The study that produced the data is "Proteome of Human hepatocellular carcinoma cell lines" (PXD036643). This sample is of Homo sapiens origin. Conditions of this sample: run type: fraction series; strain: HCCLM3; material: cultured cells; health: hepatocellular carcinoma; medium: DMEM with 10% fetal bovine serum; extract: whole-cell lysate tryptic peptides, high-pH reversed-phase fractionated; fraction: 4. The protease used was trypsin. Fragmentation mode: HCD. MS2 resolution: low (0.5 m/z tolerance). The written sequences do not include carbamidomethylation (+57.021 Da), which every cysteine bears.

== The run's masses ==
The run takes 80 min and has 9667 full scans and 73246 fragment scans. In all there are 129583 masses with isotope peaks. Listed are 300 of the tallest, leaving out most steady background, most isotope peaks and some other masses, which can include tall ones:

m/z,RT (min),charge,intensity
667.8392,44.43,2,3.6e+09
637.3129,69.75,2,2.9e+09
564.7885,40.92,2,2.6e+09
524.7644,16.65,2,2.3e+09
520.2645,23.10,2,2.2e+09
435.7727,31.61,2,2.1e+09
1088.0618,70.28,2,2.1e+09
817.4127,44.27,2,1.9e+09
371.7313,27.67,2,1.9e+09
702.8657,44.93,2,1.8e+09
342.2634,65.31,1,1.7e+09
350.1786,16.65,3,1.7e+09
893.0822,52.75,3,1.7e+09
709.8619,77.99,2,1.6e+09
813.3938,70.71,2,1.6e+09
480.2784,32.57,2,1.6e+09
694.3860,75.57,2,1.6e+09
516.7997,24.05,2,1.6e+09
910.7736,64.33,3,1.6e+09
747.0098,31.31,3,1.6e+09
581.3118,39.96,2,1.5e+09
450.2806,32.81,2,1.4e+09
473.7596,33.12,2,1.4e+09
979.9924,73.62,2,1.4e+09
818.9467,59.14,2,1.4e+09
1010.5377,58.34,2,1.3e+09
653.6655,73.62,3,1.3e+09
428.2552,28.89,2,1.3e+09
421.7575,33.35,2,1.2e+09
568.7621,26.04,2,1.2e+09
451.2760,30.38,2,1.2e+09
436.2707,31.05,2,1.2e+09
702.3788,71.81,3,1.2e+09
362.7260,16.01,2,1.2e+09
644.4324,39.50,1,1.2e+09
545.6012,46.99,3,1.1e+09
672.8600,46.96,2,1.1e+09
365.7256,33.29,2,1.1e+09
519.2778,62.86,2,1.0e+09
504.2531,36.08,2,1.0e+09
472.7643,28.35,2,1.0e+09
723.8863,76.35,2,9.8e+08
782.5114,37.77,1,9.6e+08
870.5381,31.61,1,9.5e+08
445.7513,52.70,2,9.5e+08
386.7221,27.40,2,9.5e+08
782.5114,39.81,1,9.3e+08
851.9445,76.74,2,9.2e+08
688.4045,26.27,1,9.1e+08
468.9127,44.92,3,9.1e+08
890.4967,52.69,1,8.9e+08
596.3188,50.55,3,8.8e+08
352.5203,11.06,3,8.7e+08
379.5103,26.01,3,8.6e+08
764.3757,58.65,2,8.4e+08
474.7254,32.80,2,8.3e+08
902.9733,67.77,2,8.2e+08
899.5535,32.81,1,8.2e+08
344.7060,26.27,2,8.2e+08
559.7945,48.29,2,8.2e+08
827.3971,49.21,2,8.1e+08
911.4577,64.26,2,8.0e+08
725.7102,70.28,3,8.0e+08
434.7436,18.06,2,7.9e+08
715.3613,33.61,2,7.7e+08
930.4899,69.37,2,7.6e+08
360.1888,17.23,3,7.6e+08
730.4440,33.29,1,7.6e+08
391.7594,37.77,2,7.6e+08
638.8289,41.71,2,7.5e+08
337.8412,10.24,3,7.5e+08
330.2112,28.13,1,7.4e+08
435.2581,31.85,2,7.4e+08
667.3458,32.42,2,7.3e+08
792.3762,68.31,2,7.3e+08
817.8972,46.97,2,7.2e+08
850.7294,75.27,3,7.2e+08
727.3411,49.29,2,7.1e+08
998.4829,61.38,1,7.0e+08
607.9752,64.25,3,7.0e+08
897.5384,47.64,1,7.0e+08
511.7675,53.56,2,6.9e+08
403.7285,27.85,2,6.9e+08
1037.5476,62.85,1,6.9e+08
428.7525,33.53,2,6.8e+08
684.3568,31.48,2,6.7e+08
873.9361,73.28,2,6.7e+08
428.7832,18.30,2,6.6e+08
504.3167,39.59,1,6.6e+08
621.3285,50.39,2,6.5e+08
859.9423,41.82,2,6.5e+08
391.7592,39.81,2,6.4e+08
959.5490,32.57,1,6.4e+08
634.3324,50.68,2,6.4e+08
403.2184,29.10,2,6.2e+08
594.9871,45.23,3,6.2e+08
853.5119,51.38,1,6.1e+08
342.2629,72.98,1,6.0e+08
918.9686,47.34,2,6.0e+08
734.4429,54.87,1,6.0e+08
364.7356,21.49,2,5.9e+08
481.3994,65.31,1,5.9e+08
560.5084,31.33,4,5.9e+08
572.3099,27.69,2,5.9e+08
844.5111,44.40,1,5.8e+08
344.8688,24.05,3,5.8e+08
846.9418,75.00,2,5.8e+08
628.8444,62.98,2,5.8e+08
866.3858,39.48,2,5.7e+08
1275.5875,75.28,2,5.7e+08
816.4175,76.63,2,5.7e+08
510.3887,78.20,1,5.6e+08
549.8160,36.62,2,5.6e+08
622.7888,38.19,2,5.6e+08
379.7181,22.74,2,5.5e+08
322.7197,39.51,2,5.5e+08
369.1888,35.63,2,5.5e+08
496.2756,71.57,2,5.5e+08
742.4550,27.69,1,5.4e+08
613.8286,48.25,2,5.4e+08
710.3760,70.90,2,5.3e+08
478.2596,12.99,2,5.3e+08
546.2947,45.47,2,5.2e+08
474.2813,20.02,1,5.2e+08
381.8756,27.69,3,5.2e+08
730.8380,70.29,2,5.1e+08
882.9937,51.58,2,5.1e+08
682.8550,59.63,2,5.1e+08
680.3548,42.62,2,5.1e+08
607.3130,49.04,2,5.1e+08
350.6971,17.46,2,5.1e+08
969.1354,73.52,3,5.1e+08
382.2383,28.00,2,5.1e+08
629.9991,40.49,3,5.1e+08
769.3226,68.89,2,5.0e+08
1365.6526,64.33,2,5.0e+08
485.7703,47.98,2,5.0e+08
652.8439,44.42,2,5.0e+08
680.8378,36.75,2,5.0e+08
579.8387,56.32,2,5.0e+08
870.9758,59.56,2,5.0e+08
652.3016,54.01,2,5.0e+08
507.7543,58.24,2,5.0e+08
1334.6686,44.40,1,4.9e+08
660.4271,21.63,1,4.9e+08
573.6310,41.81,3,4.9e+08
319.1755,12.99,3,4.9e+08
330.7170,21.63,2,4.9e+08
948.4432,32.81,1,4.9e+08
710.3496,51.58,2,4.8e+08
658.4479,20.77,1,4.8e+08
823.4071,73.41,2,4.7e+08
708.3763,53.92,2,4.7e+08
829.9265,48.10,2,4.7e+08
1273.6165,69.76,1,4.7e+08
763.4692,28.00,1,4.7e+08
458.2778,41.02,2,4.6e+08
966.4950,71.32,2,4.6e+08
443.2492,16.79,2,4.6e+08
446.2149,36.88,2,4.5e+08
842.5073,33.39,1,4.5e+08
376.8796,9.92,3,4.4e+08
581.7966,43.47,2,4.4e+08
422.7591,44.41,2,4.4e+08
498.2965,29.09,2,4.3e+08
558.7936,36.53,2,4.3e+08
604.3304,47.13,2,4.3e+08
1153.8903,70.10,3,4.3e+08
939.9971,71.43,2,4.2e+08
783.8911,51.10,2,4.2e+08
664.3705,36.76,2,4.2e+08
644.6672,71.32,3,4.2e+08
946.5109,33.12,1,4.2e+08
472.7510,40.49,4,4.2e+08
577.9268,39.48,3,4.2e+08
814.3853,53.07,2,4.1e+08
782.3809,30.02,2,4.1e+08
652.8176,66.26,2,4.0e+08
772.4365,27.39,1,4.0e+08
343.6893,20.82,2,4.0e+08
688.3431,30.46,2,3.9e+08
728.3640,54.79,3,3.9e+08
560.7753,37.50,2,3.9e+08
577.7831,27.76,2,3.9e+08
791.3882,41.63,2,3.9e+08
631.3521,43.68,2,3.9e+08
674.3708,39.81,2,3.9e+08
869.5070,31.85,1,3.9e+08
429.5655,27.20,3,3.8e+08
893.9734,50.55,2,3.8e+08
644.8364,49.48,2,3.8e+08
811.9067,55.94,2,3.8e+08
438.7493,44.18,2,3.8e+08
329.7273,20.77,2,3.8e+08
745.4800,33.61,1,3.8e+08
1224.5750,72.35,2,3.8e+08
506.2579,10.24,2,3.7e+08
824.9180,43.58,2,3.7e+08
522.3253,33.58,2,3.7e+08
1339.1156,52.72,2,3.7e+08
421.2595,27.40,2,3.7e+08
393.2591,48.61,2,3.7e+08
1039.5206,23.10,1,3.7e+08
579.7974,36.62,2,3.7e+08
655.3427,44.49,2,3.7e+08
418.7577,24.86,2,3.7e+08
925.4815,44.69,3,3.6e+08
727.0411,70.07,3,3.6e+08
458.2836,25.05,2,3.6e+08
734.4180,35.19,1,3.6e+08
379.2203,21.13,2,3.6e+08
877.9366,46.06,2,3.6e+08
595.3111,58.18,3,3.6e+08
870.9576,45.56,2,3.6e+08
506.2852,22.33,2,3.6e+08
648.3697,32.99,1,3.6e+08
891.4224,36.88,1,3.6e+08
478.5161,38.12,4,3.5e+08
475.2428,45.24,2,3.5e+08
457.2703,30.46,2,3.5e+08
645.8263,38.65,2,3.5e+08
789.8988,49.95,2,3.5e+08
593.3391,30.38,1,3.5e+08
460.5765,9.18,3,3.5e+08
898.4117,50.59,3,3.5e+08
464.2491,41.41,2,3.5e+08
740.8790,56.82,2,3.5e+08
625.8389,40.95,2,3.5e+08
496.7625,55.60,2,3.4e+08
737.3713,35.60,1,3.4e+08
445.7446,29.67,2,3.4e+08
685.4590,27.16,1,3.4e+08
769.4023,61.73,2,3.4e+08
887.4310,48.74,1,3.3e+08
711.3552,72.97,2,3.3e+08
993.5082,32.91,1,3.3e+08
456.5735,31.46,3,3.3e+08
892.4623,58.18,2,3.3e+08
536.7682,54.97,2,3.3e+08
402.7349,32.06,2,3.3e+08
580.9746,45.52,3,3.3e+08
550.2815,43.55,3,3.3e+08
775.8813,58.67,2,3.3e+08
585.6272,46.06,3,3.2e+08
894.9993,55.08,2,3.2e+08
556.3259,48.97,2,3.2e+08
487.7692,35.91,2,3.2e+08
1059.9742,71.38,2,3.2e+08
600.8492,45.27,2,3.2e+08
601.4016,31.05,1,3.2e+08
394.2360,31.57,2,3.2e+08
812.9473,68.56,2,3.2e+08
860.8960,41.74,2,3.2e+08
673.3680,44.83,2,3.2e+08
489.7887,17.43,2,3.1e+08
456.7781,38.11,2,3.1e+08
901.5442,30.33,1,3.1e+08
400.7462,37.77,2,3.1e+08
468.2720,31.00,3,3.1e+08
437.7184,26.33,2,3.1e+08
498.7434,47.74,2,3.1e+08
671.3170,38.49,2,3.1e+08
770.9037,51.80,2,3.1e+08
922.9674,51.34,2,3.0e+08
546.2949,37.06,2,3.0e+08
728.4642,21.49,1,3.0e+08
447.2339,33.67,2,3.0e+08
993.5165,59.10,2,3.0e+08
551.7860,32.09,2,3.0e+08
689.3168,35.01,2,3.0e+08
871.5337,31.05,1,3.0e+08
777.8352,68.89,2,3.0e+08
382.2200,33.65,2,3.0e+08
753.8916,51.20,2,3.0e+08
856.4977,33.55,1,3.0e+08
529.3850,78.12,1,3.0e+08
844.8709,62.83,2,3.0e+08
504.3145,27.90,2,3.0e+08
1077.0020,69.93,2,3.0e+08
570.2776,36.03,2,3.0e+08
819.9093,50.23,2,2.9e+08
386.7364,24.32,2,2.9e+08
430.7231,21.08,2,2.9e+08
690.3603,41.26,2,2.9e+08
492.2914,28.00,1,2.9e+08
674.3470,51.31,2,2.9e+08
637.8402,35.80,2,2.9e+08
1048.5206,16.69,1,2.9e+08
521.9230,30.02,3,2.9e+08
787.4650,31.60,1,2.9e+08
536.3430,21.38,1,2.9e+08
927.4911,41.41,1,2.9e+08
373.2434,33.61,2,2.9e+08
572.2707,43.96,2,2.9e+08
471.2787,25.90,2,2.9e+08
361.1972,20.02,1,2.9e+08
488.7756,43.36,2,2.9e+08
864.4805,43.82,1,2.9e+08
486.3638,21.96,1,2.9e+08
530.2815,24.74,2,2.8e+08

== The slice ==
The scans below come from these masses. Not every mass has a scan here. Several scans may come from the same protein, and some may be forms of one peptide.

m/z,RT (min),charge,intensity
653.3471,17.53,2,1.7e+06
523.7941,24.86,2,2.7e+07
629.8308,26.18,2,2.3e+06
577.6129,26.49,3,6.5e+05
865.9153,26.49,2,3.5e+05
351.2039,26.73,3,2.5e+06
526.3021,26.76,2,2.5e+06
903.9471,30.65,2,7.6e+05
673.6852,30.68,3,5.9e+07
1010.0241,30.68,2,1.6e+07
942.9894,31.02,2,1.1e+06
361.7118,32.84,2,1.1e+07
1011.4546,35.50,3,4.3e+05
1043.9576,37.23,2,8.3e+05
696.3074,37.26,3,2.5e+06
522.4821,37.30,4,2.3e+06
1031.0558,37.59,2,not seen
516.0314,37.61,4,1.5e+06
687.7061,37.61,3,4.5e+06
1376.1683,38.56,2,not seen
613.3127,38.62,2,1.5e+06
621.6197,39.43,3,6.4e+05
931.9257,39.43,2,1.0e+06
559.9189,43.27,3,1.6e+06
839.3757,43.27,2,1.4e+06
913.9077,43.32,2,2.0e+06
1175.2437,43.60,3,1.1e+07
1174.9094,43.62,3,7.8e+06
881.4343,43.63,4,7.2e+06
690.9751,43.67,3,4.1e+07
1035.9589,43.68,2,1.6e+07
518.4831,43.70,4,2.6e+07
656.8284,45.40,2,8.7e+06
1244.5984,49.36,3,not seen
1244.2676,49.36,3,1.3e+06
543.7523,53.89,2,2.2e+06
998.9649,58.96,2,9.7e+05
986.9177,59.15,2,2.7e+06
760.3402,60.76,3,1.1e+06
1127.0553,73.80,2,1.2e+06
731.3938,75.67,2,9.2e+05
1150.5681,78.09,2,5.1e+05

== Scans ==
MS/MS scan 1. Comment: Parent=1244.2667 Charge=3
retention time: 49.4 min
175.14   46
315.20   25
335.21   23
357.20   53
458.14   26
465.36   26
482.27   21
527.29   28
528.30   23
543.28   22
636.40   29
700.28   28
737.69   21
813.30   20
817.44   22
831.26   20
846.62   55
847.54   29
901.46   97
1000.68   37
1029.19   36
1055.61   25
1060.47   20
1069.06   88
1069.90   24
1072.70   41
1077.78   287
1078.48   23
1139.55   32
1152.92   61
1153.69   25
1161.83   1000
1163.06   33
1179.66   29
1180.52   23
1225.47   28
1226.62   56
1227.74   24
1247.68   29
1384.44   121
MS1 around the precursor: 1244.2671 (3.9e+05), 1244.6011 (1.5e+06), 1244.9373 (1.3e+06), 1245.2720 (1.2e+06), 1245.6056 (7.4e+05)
Fragment ions: y1 at 175.14, y4-NH3 at 465.36, y4 at 482.27, y6 at 636.40, y14(2+) at 737.69, y24(3+) at 813.30, y15(2+) at 817.44, y8 at 846.62, y8 M+1 at 847.54, y17(2+) at 901.46, y19(2+) at 1000.68, y20(2+) at 1029.19, y10-NH3 at 1055.61, y10 at 1072.70, y21(2+) at 1077.78, y23(2+) at 1161.83, y38(3+) at 1225.47, y25(2+) at 1247.68, y28(2+) at 1384.44
Call: GSGSSTSLSTVGSEGDPAPGPTPACSASRPEPLPGPPIR, probability 90%
Protein: Pleckstrin homology domain-containing family G member 2 (PLEKHG2, Q9H7P9)

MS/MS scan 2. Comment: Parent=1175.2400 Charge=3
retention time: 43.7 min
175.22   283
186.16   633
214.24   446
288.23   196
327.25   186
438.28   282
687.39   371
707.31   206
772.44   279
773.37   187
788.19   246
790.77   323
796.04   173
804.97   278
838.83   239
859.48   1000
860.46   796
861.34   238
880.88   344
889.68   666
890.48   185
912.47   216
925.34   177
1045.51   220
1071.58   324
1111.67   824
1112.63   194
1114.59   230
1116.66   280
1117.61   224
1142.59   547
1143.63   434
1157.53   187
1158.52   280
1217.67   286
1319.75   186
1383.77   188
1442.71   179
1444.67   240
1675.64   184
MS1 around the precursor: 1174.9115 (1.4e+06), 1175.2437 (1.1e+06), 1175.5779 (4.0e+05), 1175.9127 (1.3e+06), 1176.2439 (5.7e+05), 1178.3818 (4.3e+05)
Fragment ions: no ion series assigned
Call: no peptide assigned

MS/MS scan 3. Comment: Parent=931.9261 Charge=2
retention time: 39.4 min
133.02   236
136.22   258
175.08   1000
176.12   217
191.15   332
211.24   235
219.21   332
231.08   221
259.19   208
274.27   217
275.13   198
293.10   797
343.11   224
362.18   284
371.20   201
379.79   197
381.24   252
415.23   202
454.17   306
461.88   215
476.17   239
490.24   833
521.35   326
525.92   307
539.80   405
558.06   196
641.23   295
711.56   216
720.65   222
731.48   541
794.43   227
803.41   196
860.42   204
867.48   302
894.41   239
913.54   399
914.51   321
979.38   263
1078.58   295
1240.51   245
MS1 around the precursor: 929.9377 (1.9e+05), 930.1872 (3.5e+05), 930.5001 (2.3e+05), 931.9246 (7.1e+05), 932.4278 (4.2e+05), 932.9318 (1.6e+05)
Fragment ions: y1 at 133.02, imm(Y) at 136.22, a2 at 191.15, b2 at 219.21, y2 at 293.10, b4-H2O at 415.23, b9(2+) at 461.88, y4-NH3 at 476.17, b10(2+) at 490.24, y9(2+) or b11(2+) at 539.80, b6 at 641.23, a9 at 894.41, b10 at 979.38, b11 or y9 at 1078.58
Call: AFITHAGSHGVYESICN, probability 90%
Protein: UDP-glucuronosyltransferase 1A6 (UGT1A6, P19224) (or a close relative)

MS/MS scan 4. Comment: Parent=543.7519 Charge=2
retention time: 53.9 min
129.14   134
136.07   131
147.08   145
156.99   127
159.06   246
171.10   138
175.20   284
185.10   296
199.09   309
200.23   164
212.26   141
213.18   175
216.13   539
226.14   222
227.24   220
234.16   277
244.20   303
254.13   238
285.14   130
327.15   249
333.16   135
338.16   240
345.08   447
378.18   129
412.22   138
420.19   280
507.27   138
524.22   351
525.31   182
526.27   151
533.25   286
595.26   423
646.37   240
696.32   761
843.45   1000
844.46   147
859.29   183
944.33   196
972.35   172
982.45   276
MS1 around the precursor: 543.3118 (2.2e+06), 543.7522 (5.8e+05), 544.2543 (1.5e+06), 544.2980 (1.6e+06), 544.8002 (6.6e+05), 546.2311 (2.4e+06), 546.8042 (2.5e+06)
Fragment ions: imm(Y) at 136.07, imm(W) at 159.06, y1 at 175.20, a2 at 216.13, b2-H2O at 226.14, b2 at 244.20, y2 at 338.16, y3-NH3 at 507.27, y3 at 524.22, y4 at 595.26, y5 at 696.32, y6 at 843.45, y6 M+1 at 844.46, y7 at 972.35
Call: NEFTAWYR, probability 99%
Protein: Small integral membrane protein 26 (SMIM26, A0A096LP01)

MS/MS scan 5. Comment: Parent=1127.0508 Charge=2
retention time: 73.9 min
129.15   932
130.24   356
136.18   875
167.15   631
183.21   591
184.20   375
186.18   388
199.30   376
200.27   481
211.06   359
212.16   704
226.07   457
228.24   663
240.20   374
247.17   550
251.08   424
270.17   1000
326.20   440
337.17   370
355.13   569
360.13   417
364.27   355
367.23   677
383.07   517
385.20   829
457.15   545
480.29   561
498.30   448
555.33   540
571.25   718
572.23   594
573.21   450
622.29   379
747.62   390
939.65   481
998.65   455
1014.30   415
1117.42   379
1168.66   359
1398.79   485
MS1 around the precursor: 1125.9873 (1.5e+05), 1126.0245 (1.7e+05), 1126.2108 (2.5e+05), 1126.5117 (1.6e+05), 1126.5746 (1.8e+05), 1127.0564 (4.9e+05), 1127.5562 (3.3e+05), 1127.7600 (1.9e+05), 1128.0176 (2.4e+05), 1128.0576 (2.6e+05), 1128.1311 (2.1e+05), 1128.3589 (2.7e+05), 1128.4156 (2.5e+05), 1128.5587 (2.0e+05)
Fragment ions: y1-H2O at 129.15, b3 at 270.17, b4 at 383.07, y3 at 385.20, b5-H2O at 480.29, b5 or y4 at 498.30, y8 at 939.65, y11 at 1168.66, y13 at 1398.79
Call: DGPLN(deam)MILDDGGDLTNLIHTK, probability 45%
Protein: Adenosylhomocysteinase (AHCY, P23526), if the peptide is right

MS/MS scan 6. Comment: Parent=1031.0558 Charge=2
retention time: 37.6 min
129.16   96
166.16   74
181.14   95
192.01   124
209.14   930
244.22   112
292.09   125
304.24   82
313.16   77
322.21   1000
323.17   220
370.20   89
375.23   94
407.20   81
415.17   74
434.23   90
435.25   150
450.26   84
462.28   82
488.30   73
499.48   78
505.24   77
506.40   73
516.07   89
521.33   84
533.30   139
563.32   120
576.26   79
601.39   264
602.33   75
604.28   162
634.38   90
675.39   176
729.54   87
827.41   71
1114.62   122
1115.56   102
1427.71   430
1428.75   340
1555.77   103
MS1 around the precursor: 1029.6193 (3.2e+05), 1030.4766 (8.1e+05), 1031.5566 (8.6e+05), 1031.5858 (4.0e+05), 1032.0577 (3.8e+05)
Fragment ions: a2 at 181.14, b2 at 209.14, y2-H2O at 244.22, b3-H2O at 304.24, b3 at 322.21, y3 at 375.23, a4 at 407.20, b4 at 435.25, b5-H2O at 488.30, b6 at 563.32, y5 at 601.39, y5 M+1 at 602.33, b7 at 634.38, y6 at 729.54, y11 at 1114.62, y11 M+1 at 1115.56, y14 at 1427.71, y14 M+1 at 1428.75, y16 at 1555.77
Call: AHLIAGAPSEGSGALKPELSR, probability 99%
Protein: Nucleolar complex protein 3 homolog (NOC3L, Q8WTT2)

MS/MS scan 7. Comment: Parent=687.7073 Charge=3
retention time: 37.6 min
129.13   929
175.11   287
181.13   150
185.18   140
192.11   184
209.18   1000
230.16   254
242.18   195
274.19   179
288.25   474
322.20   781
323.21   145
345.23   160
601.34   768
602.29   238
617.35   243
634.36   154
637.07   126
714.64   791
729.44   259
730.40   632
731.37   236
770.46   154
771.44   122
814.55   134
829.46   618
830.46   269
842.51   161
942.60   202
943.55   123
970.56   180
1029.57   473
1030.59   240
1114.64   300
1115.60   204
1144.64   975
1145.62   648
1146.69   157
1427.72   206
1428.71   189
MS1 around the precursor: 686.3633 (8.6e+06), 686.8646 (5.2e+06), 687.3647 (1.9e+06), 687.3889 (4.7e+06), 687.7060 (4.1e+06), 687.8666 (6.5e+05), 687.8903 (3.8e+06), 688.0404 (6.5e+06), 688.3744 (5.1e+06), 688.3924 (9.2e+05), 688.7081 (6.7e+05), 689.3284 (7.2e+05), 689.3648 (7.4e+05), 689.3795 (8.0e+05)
Same neutral mass as scan 6, in a different charge state and at about the same time. The peaks in common include scan 6's b2, b3, b7, y5, y6, y11 and y14.
Fragment ions: y1 at 175.11, a2 at 181.13, b2-NH3 at 192.11, b2 at 209.18, b3 at 322.20, y5 at 601.34, y5 M+1 at 602.29, b7-NH3 at 617.35, b7 at 634.36, y14(2+) at 714.64, y6 at 729.44, b16(2+) at 730.40, b17-H2O(2+) at 770.46, y7 at 842.51, y9 at 970.56, y11 at 1114.64, y11 M+1 at 1115.60, y14 at 1427.72, y14 M+1 at 1428.71
Call: AHLIAGAPSEGSGALKPELSR, probability 99%
Protein: Nucleolar complex protein 3 homolog (NOC3L, Q8WTT2)

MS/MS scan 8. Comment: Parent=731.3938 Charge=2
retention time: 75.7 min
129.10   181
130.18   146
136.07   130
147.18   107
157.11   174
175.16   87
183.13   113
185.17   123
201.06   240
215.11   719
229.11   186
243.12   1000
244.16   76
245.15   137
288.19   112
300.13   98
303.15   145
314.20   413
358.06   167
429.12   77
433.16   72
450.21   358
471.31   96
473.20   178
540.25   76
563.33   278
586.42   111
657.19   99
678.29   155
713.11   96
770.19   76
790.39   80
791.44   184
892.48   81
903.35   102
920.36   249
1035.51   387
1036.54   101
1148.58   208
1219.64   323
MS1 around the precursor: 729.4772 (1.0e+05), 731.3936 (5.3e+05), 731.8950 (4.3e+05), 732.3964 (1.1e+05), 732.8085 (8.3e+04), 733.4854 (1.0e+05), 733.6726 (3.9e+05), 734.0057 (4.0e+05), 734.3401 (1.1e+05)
Fragment ions: y1-H2O at 129.10, y1 at 147.18, a2 at 215.11, y2-NH3 at 229.11, b2 at 243.12, y3 at 303.15, b3 at 314.20, y4-NH3 at 433.16, y4 at 450.21, y5 at 563.33, y6 at 678.29, y7 at 791.44, y8 at 920.36, y9 at 1035.51, y9 M+1 at 1036.54, y10 at 1148.58, y11 at 1219.64
Call: LEALDELDLFGVK, probability 99%
Protein: Phosphorylase b kinase regulatory subunit alpha, skeletal muscle isoform (PHKA1, P46020)

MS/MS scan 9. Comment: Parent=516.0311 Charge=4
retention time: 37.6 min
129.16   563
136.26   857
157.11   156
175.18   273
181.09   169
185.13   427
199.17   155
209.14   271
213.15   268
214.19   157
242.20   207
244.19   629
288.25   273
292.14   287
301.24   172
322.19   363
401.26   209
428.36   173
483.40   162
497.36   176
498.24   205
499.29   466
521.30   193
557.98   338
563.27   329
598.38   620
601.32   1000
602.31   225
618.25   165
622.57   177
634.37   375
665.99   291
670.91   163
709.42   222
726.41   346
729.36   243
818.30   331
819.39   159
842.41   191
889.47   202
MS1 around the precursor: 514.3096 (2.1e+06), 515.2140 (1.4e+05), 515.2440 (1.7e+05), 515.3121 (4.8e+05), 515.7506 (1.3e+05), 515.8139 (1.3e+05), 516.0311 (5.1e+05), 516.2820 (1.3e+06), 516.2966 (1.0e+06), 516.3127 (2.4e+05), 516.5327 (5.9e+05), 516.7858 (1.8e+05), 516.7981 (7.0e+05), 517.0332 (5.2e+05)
Same neutral mass as scan 6, at another charge and at about the same time. The peaks in common include scan 6's b2, b3, b7, y5 and y6.
Fragment ions: y1-H2O at 157.11, y1 at 175.18, a2 at 181.09, b2 at 209.14, y5(2+) at 301.24, b3 at 322.19, y11(2+) at 557.98, b6 or b18(3+) at 563.27, y5 at 601.32, y5 M+1 at 602.31, y12(2+) at 622.57, b7 at 634.37, y13(2+) at 665.99, y6 at 729.36, y7 at 842.41
Call: AHLIAGAPSEGSGALKPELSR, probability 99%
Protein: Nucleolar complex protein 3 homolog (NOC3L, Q8WTT2)

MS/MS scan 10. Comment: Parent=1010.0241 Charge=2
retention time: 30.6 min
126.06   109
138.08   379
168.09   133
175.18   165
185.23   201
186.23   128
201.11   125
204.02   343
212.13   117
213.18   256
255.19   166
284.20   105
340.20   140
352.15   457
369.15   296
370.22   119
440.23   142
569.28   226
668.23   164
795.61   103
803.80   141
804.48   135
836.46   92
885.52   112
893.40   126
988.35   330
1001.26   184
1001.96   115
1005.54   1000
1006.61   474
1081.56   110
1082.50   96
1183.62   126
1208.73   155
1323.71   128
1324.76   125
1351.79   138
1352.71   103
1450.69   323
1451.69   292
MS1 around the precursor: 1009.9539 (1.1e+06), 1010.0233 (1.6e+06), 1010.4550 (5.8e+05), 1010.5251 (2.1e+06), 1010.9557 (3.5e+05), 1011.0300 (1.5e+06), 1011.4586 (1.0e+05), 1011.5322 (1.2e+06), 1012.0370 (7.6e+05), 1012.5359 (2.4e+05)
Fragment ions: y1 at 175.18, a2 at 185.23, b2 at 213.18, y2-NH3 at 255.19, b3 at 284.20, y3-NH3 at 352.15, y3 at 369.15, y4 at 440.23, b5 at 569.28, y16(2+) at 803.80, y8 at 836.46, y9 at 893.40, precursor-H2O(2+) at 1001.26, precursor-NH3(2+) at 1001.96, y11 at 1081.56, b12 at 1183.62, a14 at 1323.71, b14 at 1351.79, b14 M+1 at 1352.71, y15 at 1450.69, y15 M+1 at 1451.69
Call: IVAERPGTNSTGPAPMAPPR, probability 99%
Protein: Transcription intermediary factor 1-beta (TRIM28, Q13263)

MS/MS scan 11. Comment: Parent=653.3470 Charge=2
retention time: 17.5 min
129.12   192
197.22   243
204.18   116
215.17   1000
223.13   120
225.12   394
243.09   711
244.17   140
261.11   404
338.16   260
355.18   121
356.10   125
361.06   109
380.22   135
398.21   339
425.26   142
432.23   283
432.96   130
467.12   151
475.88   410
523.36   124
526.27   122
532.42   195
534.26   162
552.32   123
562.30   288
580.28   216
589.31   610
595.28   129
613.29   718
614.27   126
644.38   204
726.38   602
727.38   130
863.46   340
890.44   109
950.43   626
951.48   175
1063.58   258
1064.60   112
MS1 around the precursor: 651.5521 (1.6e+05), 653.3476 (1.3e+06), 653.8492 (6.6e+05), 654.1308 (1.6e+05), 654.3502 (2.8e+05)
Fragment ions: y1-H2O at 129.12, y2 at 204.18, a2 at 215.17, b2-H2O at 225.12, b2 at 243.09, y3 at 261.11, b3-H2O at 338.16, b3 at 356.10, y4-H2O at 380.22, y4 at 398.21, b4-H2O at 425.26, y8(2+) at 432.23, y9(2+) at 475.88, b9(2+) or y10-H2O(2+) at 523.36, y5 at 526.27, y10(2+) at 532.42, a5 at 552.32, b5-H2O at 562.30, b5 at 580.28, y11(2+) at 589.31, y6-H2O at 595.28, y6 at 613.29, y6 M+1 at 614.27, precursor-H2O(2+) at 644.38, y7 at 726.38, y7 M+1 at 727.38, y8 at 863.46, b8-H2O at 890.44, y9 at 950.43, y9 M+1 at 951.48, y10 at 1063.58, y10 M+1 at 1064.60
Call: EIISHISQHGGK, probability 99%
Protein: Structural maintenance of chromosomes flexible hinge domain-containing protein 1 (SMCHD1, A6NHR9)

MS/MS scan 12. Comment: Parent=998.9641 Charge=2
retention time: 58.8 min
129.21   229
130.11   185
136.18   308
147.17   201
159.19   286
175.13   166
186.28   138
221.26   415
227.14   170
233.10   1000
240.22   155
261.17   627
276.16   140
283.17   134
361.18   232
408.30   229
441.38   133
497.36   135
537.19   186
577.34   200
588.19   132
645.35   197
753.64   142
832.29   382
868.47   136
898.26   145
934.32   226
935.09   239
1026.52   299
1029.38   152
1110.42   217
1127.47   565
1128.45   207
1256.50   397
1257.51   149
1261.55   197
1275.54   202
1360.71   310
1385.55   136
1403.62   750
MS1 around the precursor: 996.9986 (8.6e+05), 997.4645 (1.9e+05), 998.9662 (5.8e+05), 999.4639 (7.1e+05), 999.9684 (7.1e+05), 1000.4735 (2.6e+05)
Fragment ions: y1-H2O at 129.21, y1 at 147.17, b2 at 221.26, y15(2+) at 832.29, y8 at 868.47, y10 at 1026.52, y11-NH3 at 1110.42, y11 at 1127.47, y11 M+1 at 1128.45, y12 at 1256.50, y12 M+1 at 1257.51, y13-H2O at 1385.55, y13 at 1403.62
Call: YGIPYFETSAATGQNVEK with a sodium ion in place of a proton (+21.982 Da) (unlocalised), probability 40%
Protein: Ras-related protein Rab-27B (RAB27B, O00194), if the peptide is right

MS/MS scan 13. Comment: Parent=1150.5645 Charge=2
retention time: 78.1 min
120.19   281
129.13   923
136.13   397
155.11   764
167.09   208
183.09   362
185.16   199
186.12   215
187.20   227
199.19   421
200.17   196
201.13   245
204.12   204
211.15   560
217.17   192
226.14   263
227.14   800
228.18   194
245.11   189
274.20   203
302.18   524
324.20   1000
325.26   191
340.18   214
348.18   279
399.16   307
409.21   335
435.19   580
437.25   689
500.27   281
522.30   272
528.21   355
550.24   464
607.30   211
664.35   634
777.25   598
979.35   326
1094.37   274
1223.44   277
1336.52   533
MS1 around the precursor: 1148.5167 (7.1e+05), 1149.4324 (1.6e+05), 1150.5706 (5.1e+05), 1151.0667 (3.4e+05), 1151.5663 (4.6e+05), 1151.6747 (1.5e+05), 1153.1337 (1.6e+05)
Fragment ions: imm(F) at 120.19, y1-H2O at 129.13, b2 at 155.11, y2-H2O at 186.12, y2 at 204.12, a3 or y3-NH3 at 274.20, b3 at 302.18, y4 at 348.18, b4 at 399.16, y5 at 435.19, a5 at 500.27, b5 at 528.21, y6 at 550.24, b6-H2O or y7 at 607.30, y8 at 664.35, y9 at 777.25, y11 at 979.35, y12 at 1094.37, y13 at 1223.44, y14 at 1336.52
Call: PGFPEPLLILEDSDLGGDSGSGK, probability 99%
Protein: Pleckstrin homology domain-containing family G member 2 (PLEKHG2, Q9H7P9)

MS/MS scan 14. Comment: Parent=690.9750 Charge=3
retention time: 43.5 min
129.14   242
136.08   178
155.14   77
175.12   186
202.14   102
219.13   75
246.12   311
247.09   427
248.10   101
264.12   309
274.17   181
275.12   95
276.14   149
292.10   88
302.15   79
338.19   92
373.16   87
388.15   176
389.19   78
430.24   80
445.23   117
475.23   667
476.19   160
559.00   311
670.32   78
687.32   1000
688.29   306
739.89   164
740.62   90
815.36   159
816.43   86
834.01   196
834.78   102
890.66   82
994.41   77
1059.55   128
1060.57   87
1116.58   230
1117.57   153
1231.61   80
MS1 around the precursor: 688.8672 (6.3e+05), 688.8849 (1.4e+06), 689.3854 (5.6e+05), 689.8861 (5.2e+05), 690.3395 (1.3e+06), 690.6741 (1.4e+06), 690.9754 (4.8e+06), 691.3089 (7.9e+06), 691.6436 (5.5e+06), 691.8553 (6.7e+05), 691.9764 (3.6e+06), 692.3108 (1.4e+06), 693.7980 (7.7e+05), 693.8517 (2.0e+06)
Fragment ions: imm(Y) at 136.08, y1 at 175.12, a2 at 264.12, b2-H2O at 274.17, b2 at 292.10, y2 at 338.19, y9(3+) at 373.16, b3-NH3 at 388.15, b4-NH3 at 445.23, y3 at 475.23, y3 M+1 at 476.19, y9(2+) at 559.00, y5-NH3 at 670.32, y5 at 687.32, y5 M+1 at 688.29, y12(2+) at 739.89, y6 at 815.36, y6 M+1 at 816.43, y14(2+) at 834.01, y15(2+) at 890.66, b9-H2O at 994.41, y8 at 1059.55, y8 M+1 at 1060.57, y9 at 1116.58, y9 M+1 at 1117.57, y10 at 1231.61
Call: QYLGMSCDGPFKPDHYR, probability 99%
Protein: Adenosylhomocysteinase (AHCY, P23526)

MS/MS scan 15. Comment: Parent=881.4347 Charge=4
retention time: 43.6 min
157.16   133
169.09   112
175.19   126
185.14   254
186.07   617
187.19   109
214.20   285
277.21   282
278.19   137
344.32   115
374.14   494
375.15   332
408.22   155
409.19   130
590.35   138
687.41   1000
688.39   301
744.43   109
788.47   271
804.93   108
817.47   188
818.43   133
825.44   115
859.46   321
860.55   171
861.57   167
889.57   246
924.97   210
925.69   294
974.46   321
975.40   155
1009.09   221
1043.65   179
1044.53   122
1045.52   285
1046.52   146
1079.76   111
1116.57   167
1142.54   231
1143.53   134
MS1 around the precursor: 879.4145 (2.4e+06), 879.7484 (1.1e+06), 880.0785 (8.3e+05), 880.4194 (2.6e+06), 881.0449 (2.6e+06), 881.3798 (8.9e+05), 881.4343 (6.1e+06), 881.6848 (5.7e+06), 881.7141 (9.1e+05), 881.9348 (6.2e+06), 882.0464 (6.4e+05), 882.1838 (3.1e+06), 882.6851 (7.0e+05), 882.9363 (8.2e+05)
Fragment ions: y1-H2O at 157.16, y1 at 175.19, a2 at 186.07, b2 at 214.20, y7(2+) at 344.32, y6 at 590.35, y7 at 687.41, y7 M+1 at 688.39, a7 at 744.43, y8 at 788.47, y9 at 859.46, y9 M+1 at 860.55, b18(2+) at 889.57, b19(2+) at 924.97, y10 at 974.46, y10 M+1 at 975.40, b21(2+) at 1009.09, b22-H2O(2+) at 1043.65, y11 at 1045.52, y11 M+1 at 1046.52, y12 at 1116.57, b11 or y25(2+) at 1142.54
Call: NVLSDSRPAMAPGSSHLGAPASTTTAADATPSGSLAR, probability 90%
Protein: Coronin-1B (CORO1B, Q9BR76)

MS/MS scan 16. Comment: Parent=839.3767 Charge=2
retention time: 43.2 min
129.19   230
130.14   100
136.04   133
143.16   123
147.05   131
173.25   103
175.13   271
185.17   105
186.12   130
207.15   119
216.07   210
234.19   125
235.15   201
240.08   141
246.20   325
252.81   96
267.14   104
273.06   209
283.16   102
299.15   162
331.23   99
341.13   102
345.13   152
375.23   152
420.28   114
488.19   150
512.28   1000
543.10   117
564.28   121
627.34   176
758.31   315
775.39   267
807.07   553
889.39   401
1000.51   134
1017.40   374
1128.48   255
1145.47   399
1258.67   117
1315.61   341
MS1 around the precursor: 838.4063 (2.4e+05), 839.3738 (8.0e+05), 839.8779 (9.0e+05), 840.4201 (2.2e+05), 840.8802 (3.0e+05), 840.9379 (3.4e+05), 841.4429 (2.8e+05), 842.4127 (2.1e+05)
Fragment ions: y1 at 175.13, a2 at 207.15, b2 at 235.15, y2 at 246.20, b3-H2O at 345.13, y3 at 375.23, b4 at 420.28, y4 at 512.28, y9-H2O(2+) at 564.28, y5 at 627.34, y6 at 758.31, y7 at 889.39, y8-NH3 at 1000.51, y8 at 1017.40, y9-NH3 at 1128.48, y9 at 1145.47, y10 at 1258.67, y11 at 1315.61
Call: FSQGLQQMMDHEAR, probability 99%
Protein: Mitochondrial inner membrane m-AAA protease component paraplegin (SPG7, Q9UQ90)

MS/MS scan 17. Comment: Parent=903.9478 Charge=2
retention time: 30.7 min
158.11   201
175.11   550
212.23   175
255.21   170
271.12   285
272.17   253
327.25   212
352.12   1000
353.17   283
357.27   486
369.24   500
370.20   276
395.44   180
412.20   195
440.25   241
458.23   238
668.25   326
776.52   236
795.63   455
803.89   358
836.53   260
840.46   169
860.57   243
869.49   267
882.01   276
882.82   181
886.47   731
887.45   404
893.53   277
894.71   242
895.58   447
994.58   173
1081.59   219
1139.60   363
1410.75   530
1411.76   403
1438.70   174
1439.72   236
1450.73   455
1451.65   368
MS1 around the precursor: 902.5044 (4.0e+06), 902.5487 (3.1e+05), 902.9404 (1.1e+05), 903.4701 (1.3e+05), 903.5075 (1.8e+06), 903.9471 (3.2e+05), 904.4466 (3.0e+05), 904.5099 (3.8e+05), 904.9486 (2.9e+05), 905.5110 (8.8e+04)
Relative to scan 10, this peptide measures about 212.15 Da lighter. The two peak together, so the shorter may have broken off the longer in the ion source. Shared peaks include that scan's y1, y3, y4, y8, y9, y11, y15 and y16(2+). Moved by the same mass: scan 10's b5 to 357.27 (b3 here), b14 to 1139.60 (b12 here).
Fragment ions: y1-NH3 at 158.11, y1 at 175.11, y2-NH3 at 255.21, y2 at 272.17, b3 at 357.27, y3 at 369.24, y4 at 440.25, y6 at 668.25, y16(2+) at 803.89, y8 at 836.53, y9 at 893.53, y10 at 994.58, y11 at 1081.59, b12 at 1139.60, b15 at 1438.70, y15 at 1450.73, y15 M+1 at 1451.65
Call: AERPGTNSTGPAPMAPPR, probability 99%
Protein: Transcription intermediary factor 1-beta (TRIM28, Q13263)

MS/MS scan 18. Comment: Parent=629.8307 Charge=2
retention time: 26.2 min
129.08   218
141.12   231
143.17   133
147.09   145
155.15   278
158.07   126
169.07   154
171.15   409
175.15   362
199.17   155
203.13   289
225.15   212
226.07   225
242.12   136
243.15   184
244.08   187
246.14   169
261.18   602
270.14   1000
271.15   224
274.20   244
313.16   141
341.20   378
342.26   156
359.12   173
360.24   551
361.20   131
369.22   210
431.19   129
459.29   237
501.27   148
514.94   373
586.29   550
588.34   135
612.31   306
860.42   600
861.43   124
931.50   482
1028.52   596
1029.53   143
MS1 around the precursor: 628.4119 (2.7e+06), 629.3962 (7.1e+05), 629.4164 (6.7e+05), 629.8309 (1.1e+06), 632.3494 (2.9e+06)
Fragment ions: y1-NH3 at 158.07, y1 at 175.15, a2 at 203.13, y2 at 274.20, y3 at 361.20, y8(2+) at 431.19, y10(2+) at 514.94, y5 at 588.34, y8 at 860.42, y8 M+1 at 861.43, y9 at 931.50, y10 at 1028.52, y10 M+1 at 1029.53
Call: VMPAGSQQVSVR, probability 99%
Protein: Starch-binding domain-containing protein 1 (STBD1, O95210)

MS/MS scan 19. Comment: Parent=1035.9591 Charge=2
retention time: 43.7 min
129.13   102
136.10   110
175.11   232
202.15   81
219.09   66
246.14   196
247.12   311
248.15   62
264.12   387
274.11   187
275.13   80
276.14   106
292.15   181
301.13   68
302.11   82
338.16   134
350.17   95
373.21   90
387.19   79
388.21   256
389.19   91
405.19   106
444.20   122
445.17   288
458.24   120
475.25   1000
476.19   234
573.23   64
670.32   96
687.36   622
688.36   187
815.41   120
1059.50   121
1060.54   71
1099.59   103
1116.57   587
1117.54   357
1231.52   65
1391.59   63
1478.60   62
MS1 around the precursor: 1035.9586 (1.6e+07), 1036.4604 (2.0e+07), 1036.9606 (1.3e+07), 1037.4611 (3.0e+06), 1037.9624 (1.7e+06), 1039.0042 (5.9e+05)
Same neutral mass as scan 14, in a different charge state and at about the same time. Shared peaks include that scan's y1, y2, y3, y5, y6, y8, y9 and y10.
Fragment ions: imm(Y) at 136.10, y1 at 175.11, a2 at 264.12, b2-H2O at 274.11, b2 at 292.15, y2 at 338.16, b3-H2O at 387.19, b3-NH3 at 388.21, b3-NH3 M+1 at 389.19, b3 at 405.19, b4-H2O at 444.20, b4-NH3 at 445.17, y3-NH3 at 458.24, y3 at 475.25, y3 M+1 at 476.19, y4-NH3 at 573.23, y5-NH3 at 670.32, y5 at 687.36, y5 M+1 at 688.36, y6 at 815.41, y8 at 1059.50, y8 M+1 at 1060.54, y9-NH3 at 1099.59, y9 at 1116.57, y9 M+1 at 1117.54, y10 at 1231.52, y11 at 1391.59, y12 at 1478.60
Call: QYLGMSCDGPFKPDHYR, probability 99%
Protein: Adenosylhomocysteinase (AHCY, P23526)

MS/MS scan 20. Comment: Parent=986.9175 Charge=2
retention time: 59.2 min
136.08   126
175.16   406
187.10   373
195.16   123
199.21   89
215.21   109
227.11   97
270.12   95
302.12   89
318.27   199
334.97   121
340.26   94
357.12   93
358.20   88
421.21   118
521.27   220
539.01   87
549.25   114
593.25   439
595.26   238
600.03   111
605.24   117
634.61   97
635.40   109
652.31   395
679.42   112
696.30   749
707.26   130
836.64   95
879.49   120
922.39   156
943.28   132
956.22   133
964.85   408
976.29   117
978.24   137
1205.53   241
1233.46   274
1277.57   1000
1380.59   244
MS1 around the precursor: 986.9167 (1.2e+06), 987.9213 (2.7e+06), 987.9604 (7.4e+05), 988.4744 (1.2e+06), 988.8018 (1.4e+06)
Fragment ions: imm(Y) at 136.08, y1 at 175.16, a2 at 187.10, b2 at 215.21, b3 at 302.12, y8-H2O(2+) at 521.27, b6 at 593.25, y4 at 595.26, a7 at 652.31, y5 at 696.30, y14(2+) at 836.64, precursor-H2O(2+) at 978.24, b12 at 1277.57, y11 at 1380.59
Call: TLSPGDSFSTFDTPYCR + a sodium ion in place of a proton (+21.982 Da) (site open), probability 40%
Protein: Omega-amidase NIT2 (NIT2, Q9NQR4), if the peptide is right

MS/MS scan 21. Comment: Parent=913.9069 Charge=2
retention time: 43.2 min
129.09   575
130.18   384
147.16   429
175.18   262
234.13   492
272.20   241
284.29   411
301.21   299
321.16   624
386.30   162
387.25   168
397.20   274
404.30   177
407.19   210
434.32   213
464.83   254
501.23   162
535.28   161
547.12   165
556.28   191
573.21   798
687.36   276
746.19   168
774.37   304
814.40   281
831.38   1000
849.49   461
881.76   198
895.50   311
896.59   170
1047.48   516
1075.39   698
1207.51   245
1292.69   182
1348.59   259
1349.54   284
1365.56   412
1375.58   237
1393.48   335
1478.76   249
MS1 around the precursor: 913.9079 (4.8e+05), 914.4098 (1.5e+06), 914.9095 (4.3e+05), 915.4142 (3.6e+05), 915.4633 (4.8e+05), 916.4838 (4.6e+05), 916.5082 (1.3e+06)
Fragment ions: a1 or y1-H2O at 129.09, y1 at 147.16, y2 at 234.13, b2 at 272.20, y3 at 321.16, y4 at 434.32, b8(2+) at 464.83, y5 at 535.28, b4-NH3 at 556.28, b4 at 573.21, b5 at 687.36, a6 at 746.19, b6 at 774.37, b7-NH3 at 814.40, b7 at 831.38, b9 at 1075.39, a10 at 1207.51, b11 at 1292.69, b12-H2O at 1375.58, b12 at 1393.48
Call: RDWDNSGPFCGTISSK, probability 99%
Protein: Protein PALS2 (PALS2, Q9NZW5)

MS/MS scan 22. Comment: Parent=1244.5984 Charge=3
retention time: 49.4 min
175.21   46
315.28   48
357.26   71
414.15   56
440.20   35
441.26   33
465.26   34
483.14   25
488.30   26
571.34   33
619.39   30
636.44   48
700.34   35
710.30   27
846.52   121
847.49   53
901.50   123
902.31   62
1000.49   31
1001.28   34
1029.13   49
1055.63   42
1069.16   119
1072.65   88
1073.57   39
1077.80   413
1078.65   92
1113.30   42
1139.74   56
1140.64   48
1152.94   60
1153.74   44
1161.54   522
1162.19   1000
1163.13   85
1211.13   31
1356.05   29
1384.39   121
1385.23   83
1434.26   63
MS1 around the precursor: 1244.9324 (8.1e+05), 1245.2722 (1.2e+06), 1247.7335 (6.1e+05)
Fragment ions: y1 at 175.21, y4-NH3 at 465.26, y9(2+) at 488.30, y6 at 636.44, y8 at 846.52, y17(2+) at 901.50, y19(2+) at 1000.49, y20(2+) at 1029.13, y10-NH3 at 1055.63, y10 at 1072.65, y10 M+1 at 1073.57, y21(2+) at 1077.80, y22(2+) at 1113.30, y23(2+) at 1161.54, y27(2+) at 1356.05, y28(2+) at 1384.39
Call: GSGSSTSLSTVGSEGDPAPGPTPACSASRPEPLPGPPIR isolated at M+1, probability 35%
Protein: Pleckstrin homology domain-containing family G member 2 (PLEKHG2, Q9H7P9), if the peptide is right

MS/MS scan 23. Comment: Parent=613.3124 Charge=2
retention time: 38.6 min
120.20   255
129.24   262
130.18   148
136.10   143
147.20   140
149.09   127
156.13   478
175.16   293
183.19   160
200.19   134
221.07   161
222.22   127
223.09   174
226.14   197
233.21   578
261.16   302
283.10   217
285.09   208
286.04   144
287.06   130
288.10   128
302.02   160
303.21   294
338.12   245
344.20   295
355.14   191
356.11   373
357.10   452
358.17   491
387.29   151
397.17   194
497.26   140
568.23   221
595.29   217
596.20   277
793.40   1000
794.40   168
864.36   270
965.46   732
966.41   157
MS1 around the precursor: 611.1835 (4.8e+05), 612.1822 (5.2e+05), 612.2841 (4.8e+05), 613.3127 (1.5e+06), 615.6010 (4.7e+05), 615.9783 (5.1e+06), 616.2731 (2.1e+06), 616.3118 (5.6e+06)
Fragment ions: imm(Y) at 136.10, y1 at 175.16, a2 at 233.21, b2 at 261.16, y2 at 338.12, b3-H2O at 344.20, y6(2+) at 397.17, y4 at 568.23, y6 at 793.40, y6 M+1 at 794.40, y7 at 864.36, y8 at 965.46, y8 M+1 at 966.41
Call: FLTAPQTEYR, probability 99%
Protein: UDP-glucuronosyltransferase 1A6 (UGT1A6, P19224)

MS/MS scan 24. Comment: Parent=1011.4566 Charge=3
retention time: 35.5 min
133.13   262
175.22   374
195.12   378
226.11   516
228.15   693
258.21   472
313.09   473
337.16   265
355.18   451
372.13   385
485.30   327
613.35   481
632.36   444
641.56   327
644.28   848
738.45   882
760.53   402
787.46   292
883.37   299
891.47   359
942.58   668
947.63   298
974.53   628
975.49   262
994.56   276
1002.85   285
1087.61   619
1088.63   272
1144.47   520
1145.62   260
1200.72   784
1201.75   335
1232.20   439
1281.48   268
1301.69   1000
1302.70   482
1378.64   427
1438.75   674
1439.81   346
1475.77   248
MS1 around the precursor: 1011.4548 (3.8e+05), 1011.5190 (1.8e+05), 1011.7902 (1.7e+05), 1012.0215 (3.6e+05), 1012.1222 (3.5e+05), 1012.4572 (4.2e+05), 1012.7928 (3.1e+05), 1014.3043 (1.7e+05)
Fragment ions: y1 at 175.22, b2-NH3 at 195.12, b3 at 372.13, y4 at 613.35, y10(2+) at 641.56, y12(2+) at 738.45, y7 at 942.58, b24-H2O(3+) at 947.63, b19-H2O(2+) at 1087.61, y9 at 1144.47, y9 M+1 at 1145.62, y20(2+) at 1232.20, y10 at 1281.48, y11 at 1378.64, y12 at 1475.77
Call: NPCPTPPYHHQMPPPHSDTVEFYQR, probability 90%
Protein: CCR4-NOT transcription complex subunit 3 (CNOT3, O75175)

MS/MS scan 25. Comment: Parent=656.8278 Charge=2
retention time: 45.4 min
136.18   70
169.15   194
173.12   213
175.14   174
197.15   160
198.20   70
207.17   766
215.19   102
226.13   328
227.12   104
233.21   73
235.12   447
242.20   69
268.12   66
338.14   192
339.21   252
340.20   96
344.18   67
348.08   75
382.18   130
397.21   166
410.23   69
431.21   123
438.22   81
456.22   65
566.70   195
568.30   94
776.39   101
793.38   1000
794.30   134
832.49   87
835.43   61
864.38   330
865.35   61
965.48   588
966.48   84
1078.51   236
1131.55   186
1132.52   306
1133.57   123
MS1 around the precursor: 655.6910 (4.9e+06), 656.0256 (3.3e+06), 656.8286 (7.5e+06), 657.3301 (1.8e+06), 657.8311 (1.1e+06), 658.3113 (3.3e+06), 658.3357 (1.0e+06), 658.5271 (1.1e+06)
Relative to scan 23, this peptide measures about 87.03 Da heavier. Shared peaks include that scan's y1, y2, y4, y6, y6(2+), y7 and y8. Shifted by that mass: that scan's b2 to 348.08 (b3 here).
Fragment ions: imm(Y) at 136.18, y1 at 175.14, a2 at 207.17, b2 at 235.12, y2 at 338.14, b3 at 348.08, y6(2+) at 397.21, b4-H2O at 431.21, y4 at 568.30, y6-NH3 at 776.39, y6 at 793.38, y6 M+1 at 794.30, y7 at 864.38, y7 M+1 at 865.35, y8 at 965.48, y8 M+1 at 966.48, y9 at 1078.51
Call: SFLTAPQTEYR, probability 99%
Protein: UDP-glucuronosyltransferase 1A6 (UGT1A6, P19224)

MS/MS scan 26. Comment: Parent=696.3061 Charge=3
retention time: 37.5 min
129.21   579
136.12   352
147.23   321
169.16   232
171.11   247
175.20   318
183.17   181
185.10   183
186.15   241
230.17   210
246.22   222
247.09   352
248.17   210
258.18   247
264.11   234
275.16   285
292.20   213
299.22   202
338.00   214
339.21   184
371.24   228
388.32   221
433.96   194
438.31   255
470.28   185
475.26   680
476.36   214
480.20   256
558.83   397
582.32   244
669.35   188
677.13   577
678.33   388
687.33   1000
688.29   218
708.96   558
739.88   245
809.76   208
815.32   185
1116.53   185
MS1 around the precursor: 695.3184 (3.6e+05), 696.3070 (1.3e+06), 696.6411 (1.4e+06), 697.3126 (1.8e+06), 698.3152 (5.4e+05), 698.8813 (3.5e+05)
Relative to scan 19, this peptide measures about 15.99 Da heavier. Recurring here: scan 19's b2, y1, y2, y3, y5, y6 and y9.
Fragment ions: imm(Y) at 136.12, y1 at 175.20, a2 at 264.11, b2-NH3 at 275.16, b2 at 292.20, y2 at 338.00, b3-NH3 at 388.32, y3 at 475.26, y3 M+1 at 476.36, y9(2+) at 558.83, y5-H2O at 669.35, y5 at 687.33, y5 M+1 at 688.29, y12(2+) at 739.88, y6 at 815.32, y9 at 1116.53
Call: QYLGM(ox)SCDGPFKPDHYR, probability 99%
Protein: Adenosylhomocysteinase (AHCY, P23526)

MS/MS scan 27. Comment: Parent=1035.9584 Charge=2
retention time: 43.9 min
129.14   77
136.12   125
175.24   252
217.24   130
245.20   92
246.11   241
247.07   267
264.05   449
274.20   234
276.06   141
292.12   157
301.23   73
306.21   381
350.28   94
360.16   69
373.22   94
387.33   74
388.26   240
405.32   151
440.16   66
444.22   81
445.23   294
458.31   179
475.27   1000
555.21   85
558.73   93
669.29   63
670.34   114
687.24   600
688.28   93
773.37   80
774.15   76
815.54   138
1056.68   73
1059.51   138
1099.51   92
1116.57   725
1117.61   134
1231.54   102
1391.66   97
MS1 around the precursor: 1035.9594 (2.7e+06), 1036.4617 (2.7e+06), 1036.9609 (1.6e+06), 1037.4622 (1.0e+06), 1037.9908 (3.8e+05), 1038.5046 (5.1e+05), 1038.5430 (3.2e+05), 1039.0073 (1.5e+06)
Same neutral mass as scan 14, at another charge and at about the same time. The peaks in common include scan 14's y1, y3, y5, y6, y8, y9, y9(2+) and y10.
Fragment ions: imm(Y) at 136.12, y1 at 175.24, a2 at 264.05, b2-H2O at 274.20, b2 at 292.12, b3-H2O at 387.33, b3-NH3 at 388.26, b3 at 405.32, b4-H2O at 444.22, b4-NH3 at 445.23, y3-NH3 at 458.31, y3 at 475.27, y9(2+) at 558.73, y5-H2O at 669.29, y5-NH3 at 670.34, y5 at 687.24, y5 M+1 at 688.28, y6 at 815.54, y8 at 1059.51, y9-NH3 at 1099.51, y9 at 1116.57, y9 M+1 at 1117.61, y10 at 1231.54, y11 at 1391.66
Call: QYLGMSCDGPFKPDHYR, probability 99%
Protein: Adenosylhomocysteinase (AHCY, P23526)

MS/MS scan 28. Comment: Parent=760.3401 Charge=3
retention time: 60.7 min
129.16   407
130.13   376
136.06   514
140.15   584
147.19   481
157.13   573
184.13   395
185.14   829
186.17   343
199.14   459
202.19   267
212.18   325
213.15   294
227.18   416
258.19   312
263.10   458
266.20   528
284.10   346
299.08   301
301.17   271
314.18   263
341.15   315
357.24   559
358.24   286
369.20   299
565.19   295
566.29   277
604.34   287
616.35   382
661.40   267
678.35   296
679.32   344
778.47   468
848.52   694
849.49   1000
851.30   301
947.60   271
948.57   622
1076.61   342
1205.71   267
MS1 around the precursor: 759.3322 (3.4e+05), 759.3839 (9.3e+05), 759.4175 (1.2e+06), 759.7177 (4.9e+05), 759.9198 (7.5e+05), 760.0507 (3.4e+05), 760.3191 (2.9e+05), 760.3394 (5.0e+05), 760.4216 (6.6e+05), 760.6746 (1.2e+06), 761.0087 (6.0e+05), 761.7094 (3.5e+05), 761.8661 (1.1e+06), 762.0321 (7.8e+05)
Fragment ions: y1-H2O at 129.16, imm(Y) at 136.06, y1 at 147.19, a2 at 202.19, a3 at 299.08, y3 at 357.24, y15-H2O(3+) or y15-NH3(3+) at 678.35
Call: QTPEFEQFHYEYYCPLK, probability 65%
Protein: FERM domain-containing protein 3 (FRMD3, A2A2Y4), if the peptide is right

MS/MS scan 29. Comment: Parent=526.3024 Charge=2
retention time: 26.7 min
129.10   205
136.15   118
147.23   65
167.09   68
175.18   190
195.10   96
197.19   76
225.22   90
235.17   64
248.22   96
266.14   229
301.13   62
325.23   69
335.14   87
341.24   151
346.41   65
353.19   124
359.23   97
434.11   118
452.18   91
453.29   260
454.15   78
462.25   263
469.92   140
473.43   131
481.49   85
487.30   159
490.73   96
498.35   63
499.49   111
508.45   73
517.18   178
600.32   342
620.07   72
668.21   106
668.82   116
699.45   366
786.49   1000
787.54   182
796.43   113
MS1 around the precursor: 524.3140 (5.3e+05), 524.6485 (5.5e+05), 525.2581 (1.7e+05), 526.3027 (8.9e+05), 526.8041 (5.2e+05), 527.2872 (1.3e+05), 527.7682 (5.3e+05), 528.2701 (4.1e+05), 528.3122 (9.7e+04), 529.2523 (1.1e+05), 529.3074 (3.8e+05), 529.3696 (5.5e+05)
Fragment ions: b2 at 129.10, y1 at 175.18, b3-H2O at 248.22, b3 at 266.14, a4 at 325.23, b4-H2O at 335.14, y3-H2O at 341.24, b4 at 353.19, y3 at 359.23, b5 at 452.18, y8(2+) at 462.25, y4 at 487.30, y9(2+) at 490.73, precursor-H2O(2+) at 517.18, y5 at 600.32, y6 at 699.45, y7 at 786.49, y7 M+1 at 787.54
Call: AGHSVIQLAR, probability 99%
Protein: Chromobox protein homolog 8 (CBX8, Q9HC52)

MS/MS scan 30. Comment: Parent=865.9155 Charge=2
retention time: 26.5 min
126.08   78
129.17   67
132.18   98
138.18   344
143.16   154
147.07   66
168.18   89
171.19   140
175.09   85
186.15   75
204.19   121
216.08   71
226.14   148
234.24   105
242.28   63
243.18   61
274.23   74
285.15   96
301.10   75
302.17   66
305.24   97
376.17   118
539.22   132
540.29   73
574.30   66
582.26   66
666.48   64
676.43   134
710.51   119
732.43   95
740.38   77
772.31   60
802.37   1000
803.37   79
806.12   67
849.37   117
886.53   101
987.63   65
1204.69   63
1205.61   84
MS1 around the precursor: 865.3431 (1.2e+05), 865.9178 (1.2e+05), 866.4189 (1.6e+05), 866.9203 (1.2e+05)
Fragment ions: y1-H2O at 129.17, a2 at 143.16, y1 at 147.07, b2 at 171.19, y2 at 234.24, b3 at 285.15, y3 at 305.24, y4 at 376.17, y5 at 539.22, y10(2+) at 574.30, y6 at 676.43, y8 at 886.53, y9 at 987.63, y11 at 1204.69
Call: AVNQNGCTPLHYAASK, probability 99%
Protein: 26S proteasome non-ATPase regulatory subunit 10 (PSMD10, O75832)

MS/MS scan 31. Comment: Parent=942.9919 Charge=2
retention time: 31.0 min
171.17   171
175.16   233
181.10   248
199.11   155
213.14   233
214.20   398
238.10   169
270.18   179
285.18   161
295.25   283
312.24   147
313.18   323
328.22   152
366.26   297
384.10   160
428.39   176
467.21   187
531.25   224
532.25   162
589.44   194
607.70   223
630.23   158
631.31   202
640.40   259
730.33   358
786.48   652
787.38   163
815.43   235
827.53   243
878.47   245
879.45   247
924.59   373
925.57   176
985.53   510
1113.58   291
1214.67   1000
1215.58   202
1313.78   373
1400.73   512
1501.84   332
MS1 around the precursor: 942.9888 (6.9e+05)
Fragment ions: y1 at 175.16, a4 at 285.18, b4-H2O at 295.25, b4 at 313.18, b5-H2O at 366.26, b5 at 384.10, b6-H2O at 467.21, y5 at 589.44, y7 at 827.53, y9 at 985.53, y10 at 1113.58, y11 at 1214.67, y11 M+1 at 1215.58, y12 at 1313.78, y13 at 1400.73, y14 at 1501.84
Call: GGPTATSVTQGTHTTLVTR, probability 99%
Protein: Mucin-5AC (MUC5AC, P98088)

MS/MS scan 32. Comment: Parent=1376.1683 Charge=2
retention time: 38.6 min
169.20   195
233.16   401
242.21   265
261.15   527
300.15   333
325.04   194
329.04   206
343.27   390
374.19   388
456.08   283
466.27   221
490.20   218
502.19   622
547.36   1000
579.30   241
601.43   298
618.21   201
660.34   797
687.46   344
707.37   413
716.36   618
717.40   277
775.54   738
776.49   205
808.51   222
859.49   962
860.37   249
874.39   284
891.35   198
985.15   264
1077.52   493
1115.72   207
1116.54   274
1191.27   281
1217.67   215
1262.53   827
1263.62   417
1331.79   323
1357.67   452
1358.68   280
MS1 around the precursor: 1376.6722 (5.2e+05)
Compared with scan 15, the neutral mass is about 771.39 Da lighter. The peaks in common include that scan's y7, y9 and y12.
Fragment ions: b2 at 169.20, b3 at 300.15, y7 at 687.46, a9 at 808.51, y9 at 859.49, y9 M+1 at 860.37, b12 at 1077.52, y12 at 1116.54, y26(2+) at 1191.27, y13 or a14 at 1217.67
Call: PAMAPGSSHLGAPASTTTAADATPSGSLAR, probability 90%
Protein: Coronin-1B (CORO1B, Q9BR76)

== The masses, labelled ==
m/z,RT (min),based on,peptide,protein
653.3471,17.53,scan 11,EIISHISQHGGK,SMCHD1
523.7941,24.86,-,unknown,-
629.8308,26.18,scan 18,VMPAGSQQVSVR,STBD1
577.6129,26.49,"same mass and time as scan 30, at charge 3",AVNQNGCTPLHYAASK,PSMD10
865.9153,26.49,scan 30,AVNQNGCTPLHYAASK,PSMD10
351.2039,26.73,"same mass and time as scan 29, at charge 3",AGHSVIQLAR,CBX8
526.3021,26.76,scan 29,AGHSVIQLAR,CBX8
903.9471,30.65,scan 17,AERPGTNSTGPAPMAPPR,TRIM28
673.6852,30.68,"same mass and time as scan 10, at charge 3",IVAERPGTNSTGPAPMAPPR,TRIM28
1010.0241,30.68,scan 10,IVAERPGTNSTGPAPMAPPR,TRIM28
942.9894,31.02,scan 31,GGPTATSVTQGTHTTLVTR,MUC5AC
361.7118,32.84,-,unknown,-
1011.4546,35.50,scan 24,NPCPTPPYHHQMPPPHSDTVEFYQR,CNOT3
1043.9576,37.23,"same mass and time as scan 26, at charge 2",QYLGM(ox)SCDGPFKPDHYR,AHCY
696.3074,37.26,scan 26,QYLGM(ox)SCDGPFKPDHYR,AHCY
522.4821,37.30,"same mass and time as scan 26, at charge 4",QYLGM(ox)SCDGPFKPDHYR,AHCY
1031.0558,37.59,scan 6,AHLIAGAPSEGSGALKPELSR,NOC3L
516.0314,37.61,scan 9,AHLIAGAPSEGSGALKPELSR,NOC3L
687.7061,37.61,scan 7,AHLIAGAPSEGSGALKPELSR,NOC3L
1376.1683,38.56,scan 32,PAMAPGSSHLGAPASTTTAADATPSGSLAR,CORO1B
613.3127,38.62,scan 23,FLTAPQTEYR,UGT1A6
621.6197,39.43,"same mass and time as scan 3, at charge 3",AFITHAGSHGVYESICN,UGT1A6 (or a close relative)
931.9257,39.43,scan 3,AFITHAGSHGVYESICN,UGT1A6 (or a close relative)
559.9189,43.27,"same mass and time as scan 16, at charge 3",FSQGLQQMMDHEAR,SPG7
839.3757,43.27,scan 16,FSQGLQQMMDHEAR,SPG7
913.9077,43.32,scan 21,RDWDNSGPFCGTISSK,PALS2
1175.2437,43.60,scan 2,unknown,-
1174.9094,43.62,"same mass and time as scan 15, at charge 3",NVLSDSRPAMAPGSSHLGAPASTTTAADATPSGSLAR,CORO1B
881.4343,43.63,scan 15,NVLSDSRPAMAPGSSHLGAPASTTTAADATPSGSLAR,CORO1B
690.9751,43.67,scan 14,QYLGMSCDGPFKPDHYR,AHCY
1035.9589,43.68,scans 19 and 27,QYLGMSCDGPFKPDHYR,AHCY
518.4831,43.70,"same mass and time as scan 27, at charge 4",QYLGMSCDGPFKPDHYR,AHCY
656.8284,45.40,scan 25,SFLTAPQTEYR,UGT1A6
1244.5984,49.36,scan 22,GSGSSTSLSTVGSEGDPAPGPTPACSASRPEPLPGPPIR isolated at M+1 (only a guess),"PLEKHG2, if the peptide is right"
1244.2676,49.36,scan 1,GSGSSTSLSTVGSEGDPAPGPTPACSASRPEPLPGPPIR,PLEKHG2
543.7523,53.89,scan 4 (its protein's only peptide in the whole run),NEFTAWYR,SMIM26 (rests on one peptide)
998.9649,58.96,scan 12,"YGIPYFETSAATGQNVEK, carrying a sodium ion in place of a proton (+21.982 Da) at an undetermined site (only a guess)","RAB27B, if the peptide is right"
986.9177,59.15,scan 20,TLSPGDSFSTFDTPYCR with a sodium ion in place of a proton (+21.982 Da) (unlocalised) (only a guess),"NIT2, if the peptide is right"
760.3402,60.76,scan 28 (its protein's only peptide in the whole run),QTPEFEQFHYEYYCPLK (uncertain),"FRMD3, if the peptide is right (rests on one peptide)"
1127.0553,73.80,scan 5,DGPLN(deam)MILDDGGDLTNLIHTK (only a guess),"AHCY, if the peptide is right"
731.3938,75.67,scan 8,LEALDELDLFGVK,PHKA1
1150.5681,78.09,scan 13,PGFPEPLLILEDSDLGGDSGSGK,PLEKHG2

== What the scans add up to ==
- Scans 1 and 13: 2 peptides of Pleckstrin homology domain-containing family G member 2 (PLEKHG2, Q9H7P9). These scans cover residues 48-86 and 782-804 of its 1386 residues. Scan 22 may belong here too.
- Scans 3, 23 and 25: 3 peptides of UDP-glucuronosyltransferase 1A6 (UGT1A6, P19224). These scans cover residues 103-113 and 367-383 of its 532 residues. 1 of the peptides could also come from a close relative.
- Scans 10 and 17: 2 peptides of Transcription intermediary factor 1-beta (TRIM28, Q13263). These scans cover residues 408-427 of its 835 residues.
- Scans 15 and 32: 2 peptides of Coronin-1B (CORO1B, Q9BR76). These scans cover residues 410-446 of its 489 residues.